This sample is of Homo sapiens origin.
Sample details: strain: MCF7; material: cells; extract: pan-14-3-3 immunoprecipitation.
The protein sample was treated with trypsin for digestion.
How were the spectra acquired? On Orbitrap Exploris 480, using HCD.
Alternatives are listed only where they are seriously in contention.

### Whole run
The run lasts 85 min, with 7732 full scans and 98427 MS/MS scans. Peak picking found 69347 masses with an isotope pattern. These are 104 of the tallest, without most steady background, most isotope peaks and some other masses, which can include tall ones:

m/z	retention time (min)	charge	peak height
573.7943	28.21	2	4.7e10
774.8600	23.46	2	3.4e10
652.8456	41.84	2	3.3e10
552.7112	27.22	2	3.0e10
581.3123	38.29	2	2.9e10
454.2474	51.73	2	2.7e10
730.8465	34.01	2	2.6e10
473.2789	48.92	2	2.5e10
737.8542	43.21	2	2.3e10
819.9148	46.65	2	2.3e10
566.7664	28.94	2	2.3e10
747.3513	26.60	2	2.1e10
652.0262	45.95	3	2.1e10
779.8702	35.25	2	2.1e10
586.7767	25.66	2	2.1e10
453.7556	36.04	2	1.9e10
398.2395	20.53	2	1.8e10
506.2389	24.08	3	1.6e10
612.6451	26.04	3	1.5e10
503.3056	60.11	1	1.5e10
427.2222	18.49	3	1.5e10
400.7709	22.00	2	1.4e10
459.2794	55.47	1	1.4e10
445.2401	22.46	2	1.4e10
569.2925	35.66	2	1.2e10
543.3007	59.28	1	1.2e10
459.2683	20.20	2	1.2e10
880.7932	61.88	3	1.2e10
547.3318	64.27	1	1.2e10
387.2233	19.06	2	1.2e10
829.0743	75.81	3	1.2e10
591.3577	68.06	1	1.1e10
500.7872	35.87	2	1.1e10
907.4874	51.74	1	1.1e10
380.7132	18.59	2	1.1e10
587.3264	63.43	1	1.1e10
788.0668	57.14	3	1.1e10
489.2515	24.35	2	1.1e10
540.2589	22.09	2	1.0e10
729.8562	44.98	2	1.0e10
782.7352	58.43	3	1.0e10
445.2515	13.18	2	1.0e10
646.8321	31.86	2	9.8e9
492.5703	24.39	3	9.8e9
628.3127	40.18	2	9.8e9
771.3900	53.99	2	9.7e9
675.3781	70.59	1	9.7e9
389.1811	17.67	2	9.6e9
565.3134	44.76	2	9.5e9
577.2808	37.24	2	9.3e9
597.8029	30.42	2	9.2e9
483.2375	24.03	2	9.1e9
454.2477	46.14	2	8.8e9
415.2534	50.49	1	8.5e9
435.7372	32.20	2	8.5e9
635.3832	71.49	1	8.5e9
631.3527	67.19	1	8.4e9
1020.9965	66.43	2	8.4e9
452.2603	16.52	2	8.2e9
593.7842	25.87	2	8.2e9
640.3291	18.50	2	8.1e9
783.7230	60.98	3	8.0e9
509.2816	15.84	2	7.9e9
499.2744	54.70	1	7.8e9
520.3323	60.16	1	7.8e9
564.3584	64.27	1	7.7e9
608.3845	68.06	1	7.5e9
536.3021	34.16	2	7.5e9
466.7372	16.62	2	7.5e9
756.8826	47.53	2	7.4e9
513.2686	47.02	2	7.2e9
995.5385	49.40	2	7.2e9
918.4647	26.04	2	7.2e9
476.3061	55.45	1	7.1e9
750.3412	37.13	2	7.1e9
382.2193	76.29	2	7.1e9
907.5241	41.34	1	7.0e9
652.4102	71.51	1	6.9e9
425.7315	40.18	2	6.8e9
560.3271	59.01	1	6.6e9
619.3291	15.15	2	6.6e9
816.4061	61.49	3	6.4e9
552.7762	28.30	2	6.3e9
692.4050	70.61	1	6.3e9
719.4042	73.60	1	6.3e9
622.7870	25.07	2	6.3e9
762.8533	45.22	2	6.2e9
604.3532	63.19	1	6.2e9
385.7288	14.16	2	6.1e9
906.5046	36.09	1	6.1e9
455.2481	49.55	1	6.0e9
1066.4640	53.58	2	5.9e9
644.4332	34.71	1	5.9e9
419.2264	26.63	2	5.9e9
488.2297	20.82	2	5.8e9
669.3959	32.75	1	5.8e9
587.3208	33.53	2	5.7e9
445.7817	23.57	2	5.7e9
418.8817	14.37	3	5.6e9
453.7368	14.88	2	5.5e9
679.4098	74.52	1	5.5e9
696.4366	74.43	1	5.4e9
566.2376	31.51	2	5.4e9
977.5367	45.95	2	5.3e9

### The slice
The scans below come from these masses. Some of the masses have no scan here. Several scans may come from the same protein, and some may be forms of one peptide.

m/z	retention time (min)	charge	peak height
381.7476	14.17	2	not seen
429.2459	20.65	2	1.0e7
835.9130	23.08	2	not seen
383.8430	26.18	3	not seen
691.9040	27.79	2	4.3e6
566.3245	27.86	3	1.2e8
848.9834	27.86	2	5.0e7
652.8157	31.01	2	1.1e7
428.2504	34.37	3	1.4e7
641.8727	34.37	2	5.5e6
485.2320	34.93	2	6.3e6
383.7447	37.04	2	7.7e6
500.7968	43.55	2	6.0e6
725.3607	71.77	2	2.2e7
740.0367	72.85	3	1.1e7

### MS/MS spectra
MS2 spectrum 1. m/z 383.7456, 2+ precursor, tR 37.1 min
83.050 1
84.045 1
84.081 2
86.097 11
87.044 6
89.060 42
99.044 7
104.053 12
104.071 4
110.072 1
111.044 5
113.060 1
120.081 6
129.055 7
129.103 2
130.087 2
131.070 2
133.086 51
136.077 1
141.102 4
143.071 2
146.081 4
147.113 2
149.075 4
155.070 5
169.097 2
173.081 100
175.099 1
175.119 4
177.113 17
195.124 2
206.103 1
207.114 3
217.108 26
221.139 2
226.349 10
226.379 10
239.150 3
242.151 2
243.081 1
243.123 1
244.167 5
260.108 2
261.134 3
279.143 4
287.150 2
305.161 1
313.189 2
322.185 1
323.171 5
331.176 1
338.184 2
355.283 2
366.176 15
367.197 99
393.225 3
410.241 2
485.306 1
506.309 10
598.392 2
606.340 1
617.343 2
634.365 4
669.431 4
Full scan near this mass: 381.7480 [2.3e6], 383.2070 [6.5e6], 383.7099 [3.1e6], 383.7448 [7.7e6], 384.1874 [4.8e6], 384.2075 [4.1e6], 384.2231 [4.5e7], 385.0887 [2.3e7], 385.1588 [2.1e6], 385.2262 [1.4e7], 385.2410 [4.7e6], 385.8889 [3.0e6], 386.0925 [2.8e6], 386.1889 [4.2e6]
Hits: {"PALQLPK": "highly likely, 85%"}
Protein: Forkhead box protein K1 (FOXK1, P85037)
Peaks accounted for: 147.113: y1, 244.167: y2, 485.306: y4, 598.392: y5, 669.431: y6, 169.097: b2, 410.241: b4, 129.103: y1-H2O, 130.087: y1-NH3, 141.102: a2, 84.045: imm(Q-NH3), 84.081: imm(K-NH3), 86.097: imm(L/I)

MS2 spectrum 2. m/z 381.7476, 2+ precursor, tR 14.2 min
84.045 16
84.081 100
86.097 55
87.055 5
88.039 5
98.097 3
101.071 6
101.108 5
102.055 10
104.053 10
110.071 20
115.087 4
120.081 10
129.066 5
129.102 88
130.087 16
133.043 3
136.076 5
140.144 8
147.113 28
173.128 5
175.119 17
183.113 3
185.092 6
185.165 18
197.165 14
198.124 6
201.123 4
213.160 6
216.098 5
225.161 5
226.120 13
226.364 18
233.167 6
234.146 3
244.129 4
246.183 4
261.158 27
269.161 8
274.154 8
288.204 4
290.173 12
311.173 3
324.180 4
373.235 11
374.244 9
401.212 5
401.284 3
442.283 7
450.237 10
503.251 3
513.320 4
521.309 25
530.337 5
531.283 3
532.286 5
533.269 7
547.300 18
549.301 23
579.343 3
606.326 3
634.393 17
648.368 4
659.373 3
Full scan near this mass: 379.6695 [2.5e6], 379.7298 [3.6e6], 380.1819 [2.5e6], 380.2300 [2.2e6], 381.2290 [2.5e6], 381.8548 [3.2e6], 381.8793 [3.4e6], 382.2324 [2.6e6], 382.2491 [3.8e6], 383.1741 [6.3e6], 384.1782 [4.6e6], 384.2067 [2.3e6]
Hits: {"KLFIGGK": "almost certain, 99%"}
Protein: Methylmalonate-semialdehyde/malonate-semialdehyde dehydrogenase [acylating], mitochondrial (ALDH6A1, Q02252)
Peaks accounted for: 147.113: y1, 261.158: y3, 374.244: y4, 521.309: y5, 634.393: y6, 129.102: y1-H2O, 130.087: y1-NH3, 244.129: y3-NH3, 225.161: b2-NH3, 101.108: a1, 373.235: parent-NH3++, 84.081: imm(K-NH3), 86.097: imm(L/I), 120.081: imm(F)

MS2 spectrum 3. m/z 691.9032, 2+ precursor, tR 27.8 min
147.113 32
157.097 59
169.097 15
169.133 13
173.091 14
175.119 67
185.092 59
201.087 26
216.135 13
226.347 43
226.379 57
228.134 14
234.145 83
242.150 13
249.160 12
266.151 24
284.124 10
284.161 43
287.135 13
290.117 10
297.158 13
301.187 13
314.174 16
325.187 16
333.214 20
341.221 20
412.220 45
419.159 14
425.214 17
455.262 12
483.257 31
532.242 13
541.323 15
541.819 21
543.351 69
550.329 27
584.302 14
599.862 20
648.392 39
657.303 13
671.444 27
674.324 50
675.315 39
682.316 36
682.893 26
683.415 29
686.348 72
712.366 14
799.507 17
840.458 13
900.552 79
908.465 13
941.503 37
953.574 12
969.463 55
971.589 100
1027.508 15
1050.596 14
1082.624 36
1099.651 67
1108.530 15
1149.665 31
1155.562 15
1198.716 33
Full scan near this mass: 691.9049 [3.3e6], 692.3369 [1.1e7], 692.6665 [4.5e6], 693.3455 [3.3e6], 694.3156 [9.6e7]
Hits: {"SPVQATQKPLVSK": "almost certain, 99%"}
Protein: Ladinin-1 (LAD1, O00515)
Peaks accounted for: 147.113: y1, 234.145: y2, 333.214: y3, 543.351: y5, 671.444: y6, 799.507: y7, 900.552: y8, 971.589: y9, 1099.651: y10, 550.329: y10++, 1198.716: y11, 599.862: y11++, 648.392: y12++, 185.092: b2, 284.161: b3, 412.220: b4, 483.257: b5, 584.302: b6, 712.366: b7, 840.458: b8, 1050.596: b10, 1149.665: b11, 216.135: y2-H2O, 953.574: y9-H2O, 1082.624: y10-NH3, 541.323: y10-H2O++, 541.819: y10-NH3++, 266.151: b3-H2O, 157.097: a2, 455.262: a5, 682.893: parent-H2O++, 173.091: int AT, 228.134: int VQ, 325.187: int PVQ

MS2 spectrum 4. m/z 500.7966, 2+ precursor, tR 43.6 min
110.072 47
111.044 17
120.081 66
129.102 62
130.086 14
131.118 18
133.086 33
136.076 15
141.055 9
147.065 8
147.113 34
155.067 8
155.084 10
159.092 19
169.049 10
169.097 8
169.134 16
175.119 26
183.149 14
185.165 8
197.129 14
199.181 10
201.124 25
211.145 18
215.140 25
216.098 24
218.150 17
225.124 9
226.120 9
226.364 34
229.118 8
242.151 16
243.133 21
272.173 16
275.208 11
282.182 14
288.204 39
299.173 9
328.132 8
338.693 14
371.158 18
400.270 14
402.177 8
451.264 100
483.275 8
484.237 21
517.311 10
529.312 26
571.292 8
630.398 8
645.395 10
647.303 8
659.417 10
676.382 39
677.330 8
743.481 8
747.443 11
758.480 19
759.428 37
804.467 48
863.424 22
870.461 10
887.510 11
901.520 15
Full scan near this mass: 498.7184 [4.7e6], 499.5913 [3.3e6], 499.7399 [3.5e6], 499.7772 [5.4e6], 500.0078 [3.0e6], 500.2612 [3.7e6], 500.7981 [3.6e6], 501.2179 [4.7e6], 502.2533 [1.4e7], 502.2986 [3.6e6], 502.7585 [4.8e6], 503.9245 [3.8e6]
Hits: {"VPGATMLLAK": "almost certain, 99%"}
Protein: Methylmalonate-semialdehyde/malonate-semialdehyde dehydrogenase [acylating], mitochondrial (ALDH6A1, Q02252)
Peaks accounted for: 147.113: y1, 218.150: y2, 747.443: y7, 804.467: y8, 901.520: y9, 451.264: y9++, 197.129: b2, 129.102: y1-H2O, 130.086: y1-NH3, 201.124: y2-NH3, 169.134: a2, 226.120: int PGA, 571.292: int PGATML

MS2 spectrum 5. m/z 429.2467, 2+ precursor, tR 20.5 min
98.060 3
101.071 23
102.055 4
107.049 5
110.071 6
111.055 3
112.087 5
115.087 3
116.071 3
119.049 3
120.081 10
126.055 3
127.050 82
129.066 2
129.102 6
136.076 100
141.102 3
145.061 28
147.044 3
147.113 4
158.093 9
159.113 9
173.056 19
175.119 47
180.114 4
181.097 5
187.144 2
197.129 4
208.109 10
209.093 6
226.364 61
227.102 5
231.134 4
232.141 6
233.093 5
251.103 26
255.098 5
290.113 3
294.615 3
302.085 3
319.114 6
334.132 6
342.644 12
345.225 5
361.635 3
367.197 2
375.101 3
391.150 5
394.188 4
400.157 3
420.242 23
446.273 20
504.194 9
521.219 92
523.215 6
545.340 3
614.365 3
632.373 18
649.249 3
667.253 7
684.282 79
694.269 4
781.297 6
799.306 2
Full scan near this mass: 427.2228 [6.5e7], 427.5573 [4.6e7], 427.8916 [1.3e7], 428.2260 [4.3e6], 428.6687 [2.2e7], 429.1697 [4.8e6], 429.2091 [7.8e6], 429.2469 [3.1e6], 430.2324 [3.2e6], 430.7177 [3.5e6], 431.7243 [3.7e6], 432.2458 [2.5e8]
Hits: {"QPSVTIGR": "almost certain, 99%"}
Protein: Forkhead box protein K1 (FOXK1, P85037)
Peaks accounted for: 175.119: y1, 232.141: y2, 345.225: y3, 446.273: y4, 545.340: y5, 632.373: y6, 158.093: y1-NH3, 614.365: y6-H2O, 208.109: b2-H2O, 209.093: b2-NH3, 101.071: a1, 420.242: parent-H2O++, 112.087: imm(R-NH3)

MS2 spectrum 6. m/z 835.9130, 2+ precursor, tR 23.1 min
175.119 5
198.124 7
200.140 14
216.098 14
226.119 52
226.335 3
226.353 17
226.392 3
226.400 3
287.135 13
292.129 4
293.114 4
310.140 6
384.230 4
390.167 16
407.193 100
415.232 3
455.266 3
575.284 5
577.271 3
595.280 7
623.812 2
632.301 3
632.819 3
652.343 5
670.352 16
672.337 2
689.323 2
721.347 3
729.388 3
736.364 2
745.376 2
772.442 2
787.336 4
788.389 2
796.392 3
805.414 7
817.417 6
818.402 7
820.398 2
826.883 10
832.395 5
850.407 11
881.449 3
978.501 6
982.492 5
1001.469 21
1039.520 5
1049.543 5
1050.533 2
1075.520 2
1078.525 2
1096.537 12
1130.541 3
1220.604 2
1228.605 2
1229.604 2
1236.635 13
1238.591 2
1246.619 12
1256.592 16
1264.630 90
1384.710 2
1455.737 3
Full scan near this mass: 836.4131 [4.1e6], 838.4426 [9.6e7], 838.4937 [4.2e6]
Hits: {"SQAKPGTPGGTGGPAPQY": "almost certain, 99%"}
Protein: Ephrin type-B receptor 4 (EPHB4, P54760)
Peaks accounted for: 310.140: y2, 407.193: y3, 575.284: y5, 632.301: y6, 689.323: y7, 1001.469: y11, 1256.592: y14, 1455.737: y16, 216.098: b2, 287.135: b3, 415.232: b4, 670.352: b7, 881.449: b10, 982.492: b11, 1039.520: b12, 1096.537: b13, 1264.630: b15, 632.819: b15++, 745.376: b17++, 292.129: y2-H2O, 293.114: y2-NH3, 390.167: y3-NH3, 1238.591: y14-H2O, 652.343: b7-H2O, 1078.525: b13-H2O, 1246.619: b15-H2O, 623.812: b15-H2O++, 672.337: b16-H2O++, 736.364: b17-H2O++, 1236.635: a15, 198.124: int PQ-CO, 200.140: int AK, 226.119: int PQ

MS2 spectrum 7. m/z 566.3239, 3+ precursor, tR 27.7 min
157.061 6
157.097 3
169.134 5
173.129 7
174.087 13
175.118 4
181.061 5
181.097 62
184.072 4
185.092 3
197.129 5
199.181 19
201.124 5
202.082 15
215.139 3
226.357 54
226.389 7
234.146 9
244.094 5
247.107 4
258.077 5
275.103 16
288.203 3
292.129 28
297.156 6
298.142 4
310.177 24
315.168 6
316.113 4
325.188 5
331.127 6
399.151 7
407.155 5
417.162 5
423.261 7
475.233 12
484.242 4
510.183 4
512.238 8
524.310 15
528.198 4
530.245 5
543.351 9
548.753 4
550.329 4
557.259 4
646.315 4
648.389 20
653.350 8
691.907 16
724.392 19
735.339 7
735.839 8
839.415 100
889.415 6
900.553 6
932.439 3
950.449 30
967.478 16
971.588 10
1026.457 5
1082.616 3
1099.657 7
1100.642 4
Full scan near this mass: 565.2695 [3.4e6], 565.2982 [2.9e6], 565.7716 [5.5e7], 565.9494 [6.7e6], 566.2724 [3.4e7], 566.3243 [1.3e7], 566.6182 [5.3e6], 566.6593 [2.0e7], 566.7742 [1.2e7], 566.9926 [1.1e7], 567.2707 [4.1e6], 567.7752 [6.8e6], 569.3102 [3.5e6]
Against scan 3, the neutral mass is about 314.16 Da heavier. The peaks in common include scan 3's y2, y5, y8, y9, y10, y10++ and y12++.
Hits: {"NSLSPVQATQKPLVSK": "almost certain, 99%"}
Protein: Ladinin-1 (LAD1, O00515)
Peaks accounted for: 234.146: y2, 543.351: y5, 900.553: y8, 971.588: y9, 1099.657: y10, 550.329: y10++, 648.389: y12++, 691.907: y13++, 202.082: b2, 315.168: b3, 215.139: y4-NH3++, 1082.616: y10-NH3, 184.072: b2-H2O, 297.156: b3-H2O, 298.142: b3-NH3, 174.087: a2
Likely co-fragmented peptide: YQDAETLYK (2+), giving 292.129: b2, 310.177: y2, 407.155: b3, 423.261: y3, 524.310: y4, 653.350: y5, 724.392: y6, 839.415: y7, 967.478: y8

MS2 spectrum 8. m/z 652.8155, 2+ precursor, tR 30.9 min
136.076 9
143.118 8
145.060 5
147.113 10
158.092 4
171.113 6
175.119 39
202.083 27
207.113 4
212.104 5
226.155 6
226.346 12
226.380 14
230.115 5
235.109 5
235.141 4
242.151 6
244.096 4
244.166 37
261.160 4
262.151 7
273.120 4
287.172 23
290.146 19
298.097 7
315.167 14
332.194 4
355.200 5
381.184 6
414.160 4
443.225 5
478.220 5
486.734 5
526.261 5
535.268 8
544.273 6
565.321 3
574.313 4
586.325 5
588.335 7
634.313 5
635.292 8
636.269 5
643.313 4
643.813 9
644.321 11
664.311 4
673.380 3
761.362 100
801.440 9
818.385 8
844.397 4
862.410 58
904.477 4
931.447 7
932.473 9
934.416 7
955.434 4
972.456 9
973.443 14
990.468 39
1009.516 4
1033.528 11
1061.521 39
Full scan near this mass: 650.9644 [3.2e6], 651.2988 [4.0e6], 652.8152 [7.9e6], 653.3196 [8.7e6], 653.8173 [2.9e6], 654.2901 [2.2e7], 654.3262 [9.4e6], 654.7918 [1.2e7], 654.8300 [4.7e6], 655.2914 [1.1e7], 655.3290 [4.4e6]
Hits: {"SGGLQTPEC[Carbamidomethyl]LSR": "almost certain, 99%"}
Protein: Forkhead box protein K1 (FOXK1, P85037)
Peaks accounted for: 175.119: y1, 262.151: y2, 535.268: y4, 664.311: y5, 761.362: y6, 381.184: y6++, 862.410: y7, 990.468: y8, 145.060: b2, 202.083: b3, 315.167: b4, 443.225: b5, 544.273: b6, 158.092: y1-NH3, 844.397: y7-H2O, 972.456: y8-H2O, 973.443: y8-NH3, 486.734: y8-H2O++, 526.261: b6-H2O, 287.172: a4, 643.813: parent-H2O++, 143.118: int GL-CO, 171.113: int GL, 212.104: int QT-H2O, 230.115: int QT, 242.151: int LQ, 644.321: parent-H2O++ isotope

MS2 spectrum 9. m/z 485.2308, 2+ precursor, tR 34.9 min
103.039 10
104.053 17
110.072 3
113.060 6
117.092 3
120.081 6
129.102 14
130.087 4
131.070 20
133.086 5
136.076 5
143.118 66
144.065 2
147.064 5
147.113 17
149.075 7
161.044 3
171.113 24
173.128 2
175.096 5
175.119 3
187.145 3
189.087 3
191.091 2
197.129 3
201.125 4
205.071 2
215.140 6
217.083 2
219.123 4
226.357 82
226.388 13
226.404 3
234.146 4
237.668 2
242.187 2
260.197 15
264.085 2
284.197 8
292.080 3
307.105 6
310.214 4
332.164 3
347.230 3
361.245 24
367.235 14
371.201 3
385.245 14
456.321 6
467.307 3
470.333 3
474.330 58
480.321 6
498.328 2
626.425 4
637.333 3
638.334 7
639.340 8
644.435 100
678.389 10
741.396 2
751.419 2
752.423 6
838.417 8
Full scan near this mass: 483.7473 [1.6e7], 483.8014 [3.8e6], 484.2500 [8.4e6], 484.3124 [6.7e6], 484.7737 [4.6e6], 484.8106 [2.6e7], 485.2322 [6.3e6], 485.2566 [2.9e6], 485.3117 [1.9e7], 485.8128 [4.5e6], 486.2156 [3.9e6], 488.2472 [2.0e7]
Hits: {"MC[Carbamidomethyl]SLMLSK": "highly likely, 90%"}
Protein: Eukaryotic translation initiation factor 4 gamma 2 (EIF4G2, P78344)
Peaks accounted for: 147.113: y1, 234.146: y2, 347.230: y3, 678.389: y6, 838.417: y7, 292.080: b2, 129.102: y1-H2O, 130.087: y1-NH3, 264.085: a2, 104.053: imm(M)

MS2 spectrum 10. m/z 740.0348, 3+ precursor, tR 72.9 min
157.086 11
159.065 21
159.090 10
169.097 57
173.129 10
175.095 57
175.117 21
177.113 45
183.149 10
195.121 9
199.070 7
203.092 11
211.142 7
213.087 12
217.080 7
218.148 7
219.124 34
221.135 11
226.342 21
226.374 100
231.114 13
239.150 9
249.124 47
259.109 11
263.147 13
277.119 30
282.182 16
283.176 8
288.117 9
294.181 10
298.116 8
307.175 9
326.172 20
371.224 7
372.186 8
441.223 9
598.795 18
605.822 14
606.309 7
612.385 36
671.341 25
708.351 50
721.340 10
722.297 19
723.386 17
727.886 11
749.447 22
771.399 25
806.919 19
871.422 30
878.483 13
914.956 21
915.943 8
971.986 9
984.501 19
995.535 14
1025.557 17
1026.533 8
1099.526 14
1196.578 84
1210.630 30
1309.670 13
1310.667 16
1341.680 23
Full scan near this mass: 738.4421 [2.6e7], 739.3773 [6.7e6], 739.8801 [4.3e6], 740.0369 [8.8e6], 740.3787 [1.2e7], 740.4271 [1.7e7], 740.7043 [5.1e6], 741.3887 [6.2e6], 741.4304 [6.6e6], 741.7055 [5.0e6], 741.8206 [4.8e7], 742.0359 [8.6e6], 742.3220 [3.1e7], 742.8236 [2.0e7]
Hits: {"EFLSEASIMGQFEHPNIIR": "almost certain, 99%"}
Protein: Ephrin type-B receptor 4 (EPHB4, P54760)
Peaks accounted for: 175.117: y1, 612.385: y5, 749.447: y6, 878.483: y7, 1025.557: y8, 1210.630: y10, 605.822: y10++, 1341.680: y11, 671.341: y11++, 727.886: y12++, 771.399: y13++, 806.919: y14++, 914.956: y16++, 277.119: b2, 259.109: b2-H2O, 249.124: a2
Likely co-fragmented peptide: APLPDLYPFGTMR (2+), giving 169.097: b2, 282.182: b3, 708.351: y6, 984.501: y8, 1099.526: y9, 1196.578: y10, 1309.670: y11

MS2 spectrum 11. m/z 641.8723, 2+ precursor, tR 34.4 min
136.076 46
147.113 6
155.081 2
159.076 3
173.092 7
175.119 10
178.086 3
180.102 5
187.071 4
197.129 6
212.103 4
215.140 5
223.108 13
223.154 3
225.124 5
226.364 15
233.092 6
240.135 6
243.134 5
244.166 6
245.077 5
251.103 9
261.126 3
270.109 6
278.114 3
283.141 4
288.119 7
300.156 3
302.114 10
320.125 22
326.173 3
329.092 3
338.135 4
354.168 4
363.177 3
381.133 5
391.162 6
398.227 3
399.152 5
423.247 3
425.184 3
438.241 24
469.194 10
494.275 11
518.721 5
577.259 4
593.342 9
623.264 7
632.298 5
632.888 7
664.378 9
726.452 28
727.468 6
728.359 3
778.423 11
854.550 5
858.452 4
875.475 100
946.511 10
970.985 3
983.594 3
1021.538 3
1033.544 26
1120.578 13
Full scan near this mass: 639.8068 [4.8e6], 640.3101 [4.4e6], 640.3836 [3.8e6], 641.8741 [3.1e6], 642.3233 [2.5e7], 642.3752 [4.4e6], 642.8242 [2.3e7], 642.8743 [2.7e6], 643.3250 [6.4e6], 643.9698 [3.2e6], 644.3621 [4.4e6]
Hits: {"EGLEKPVEIIR": "highly likely, 90%"}
Protein: Probable ATP-dependent RNA helicase DDX20 (DDX20, Q9UHI6)
Peaks accounted for: 175.119: y1, 726.452: y6, 854.550: y7, 983.594: y8, 187.071: b2, 300.156: b3, 159.076: a2
Likely co-fragmented peptide: YSSAPNAVAFTR (2+), giving 251.103: b2, 338.135: b3, 494.275: y4, 593.342: y5, 664.378: y6, 778.423: y7, 875.475: y8, 946.511: y9, 1033.544: y10, 1120.578: y11

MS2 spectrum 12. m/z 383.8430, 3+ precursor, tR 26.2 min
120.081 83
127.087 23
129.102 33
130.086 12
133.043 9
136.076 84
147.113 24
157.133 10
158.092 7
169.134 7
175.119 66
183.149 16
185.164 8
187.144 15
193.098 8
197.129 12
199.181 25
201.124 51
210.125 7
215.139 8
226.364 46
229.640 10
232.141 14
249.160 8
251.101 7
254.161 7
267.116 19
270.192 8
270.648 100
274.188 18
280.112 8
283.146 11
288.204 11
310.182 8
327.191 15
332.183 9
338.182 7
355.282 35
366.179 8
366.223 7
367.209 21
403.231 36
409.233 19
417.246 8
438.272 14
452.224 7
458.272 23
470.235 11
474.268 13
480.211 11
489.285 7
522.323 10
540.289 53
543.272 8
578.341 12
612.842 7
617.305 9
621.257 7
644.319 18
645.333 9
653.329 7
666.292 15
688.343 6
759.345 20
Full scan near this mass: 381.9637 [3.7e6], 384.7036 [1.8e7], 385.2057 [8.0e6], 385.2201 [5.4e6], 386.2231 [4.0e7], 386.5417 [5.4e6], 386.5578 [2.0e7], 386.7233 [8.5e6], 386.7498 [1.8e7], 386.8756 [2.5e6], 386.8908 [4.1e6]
Hits: {"GPC[Carbamidomethyl]FAFEGHK": "highly likely, 90%"}
Protein: Vacuolar protein sorting-associated protein 11 homolog (VPS11, Q9H270)
Peaks accounted for: 147.113: y1, 470.235: y4, 617.305: y5, 688.343: y6, 129.102: y1-H2O, 130.086: y1-NH3, 452.224: y4-H2O, 127.087: a2, 120.081: imm(F), 133.043: imm(C(cam))

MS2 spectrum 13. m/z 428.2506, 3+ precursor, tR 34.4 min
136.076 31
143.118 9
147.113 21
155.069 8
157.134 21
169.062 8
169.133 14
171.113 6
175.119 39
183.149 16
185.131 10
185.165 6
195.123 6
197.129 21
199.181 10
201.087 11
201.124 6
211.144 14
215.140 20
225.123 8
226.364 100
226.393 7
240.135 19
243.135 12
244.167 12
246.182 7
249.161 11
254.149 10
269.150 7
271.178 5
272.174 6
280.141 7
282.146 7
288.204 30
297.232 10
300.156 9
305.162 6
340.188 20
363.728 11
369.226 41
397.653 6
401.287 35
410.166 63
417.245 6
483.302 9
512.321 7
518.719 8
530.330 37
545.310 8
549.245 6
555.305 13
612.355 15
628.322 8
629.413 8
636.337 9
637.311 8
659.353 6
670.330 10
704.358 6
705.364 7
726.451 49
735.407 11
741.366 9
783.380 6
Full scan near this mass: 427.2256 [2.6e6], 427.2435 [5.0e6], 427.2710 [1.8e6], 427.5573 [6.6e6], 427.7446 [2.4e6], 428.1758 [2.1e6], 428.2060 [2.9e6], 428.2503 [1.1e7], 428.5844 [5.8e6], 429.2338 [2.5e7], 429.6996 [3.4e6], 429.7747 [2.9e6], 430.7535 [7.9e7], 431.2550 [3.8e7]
Same neutral mass as scan 11, in a different charge state and at about the same time. The peaks in common include that scan's b3, y1 and y6.
Hits: {"EGLEKPVEIIR": "almost certain, 99%"}
Protein: Probable ATP-dependent RNA helicase DDX20 (DDX20, Q9UHI6)
Peaks accounted for: 175.119: y1, 288.204: y2, 401.287: y3, 530.330: y4, 726.451: y6, 363.728: y6++, 300.156: b3, 271.178: y2-NH3, 512.321: y4-H2O, 169.062: b2-H2O, 282.146: b3-H2O, 636.337: b6-H2O, 735.407: b7-H2O

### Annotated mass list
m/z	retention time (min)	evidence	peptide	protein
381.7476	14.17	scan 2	KLFIGGK	ALDH6A1
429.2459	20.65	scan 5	QPSVTIGR	FOXK1
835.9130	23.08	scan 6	SQAKPGTPGGTGGPAPQY	EPHB4
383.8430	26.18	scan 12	GPC[Carbamidomethyl]FAFEGHK	VPS11
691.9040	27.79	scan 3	SPVQATQKPLVSK	LAD1
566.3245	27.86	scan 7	NSLSPVQATQKPLVSK	LAD1
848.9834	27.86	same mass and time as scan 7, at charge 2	NSLSPVQATQKPLVSK	LAD1
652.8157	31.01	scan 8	SGGLQTPEC[Carbamidomethyl]LSR	FOXK1
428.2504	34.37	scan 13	EGLEKPVEIIR	DDX20
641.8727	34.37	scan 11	EGLEKPVEIIR	DDX20
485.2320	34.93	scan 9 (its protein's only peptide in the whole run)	MC[Carbamidomethyl]SLMLSK	EIF4G2 (rests on one peptide)
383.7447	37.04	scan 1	PALQLPK	FOXK1
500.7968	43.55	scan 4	VPGATMLLAK	ALDH6A1
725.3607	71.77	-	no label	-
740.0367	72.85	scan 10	EFLSEASIMGQFEHPNIIR	EPHB4

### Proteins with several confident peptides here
- Scans 1, 5 and 8: 3 peptides of Forkhead box protein K1 (FOXK1, P85037). These scans cover residues 120-127, 180-186 and 431-442 of its 733 residues.
- Scans 2 and 4: 2 peptides of Methylmalonate-semialdehyde/malonate-semialdehyde dehydrogenase [acylating], mitochondrial (ALDH6A1, Q02252). These scans cover residues 41-47 and 214-223 of its 535 residues.
- Scans 3 and 7: 2 peptides of Ladinin-1 (LAD1, O00515). These scans cover residues 120-135 of its 517 residues.
- Scans 6 and 10: 2 peptides of Ephrin type-B receptor 4 (EPHB4, P54760). These scans cover residues 660-678 and 970-987 of its 987 residues.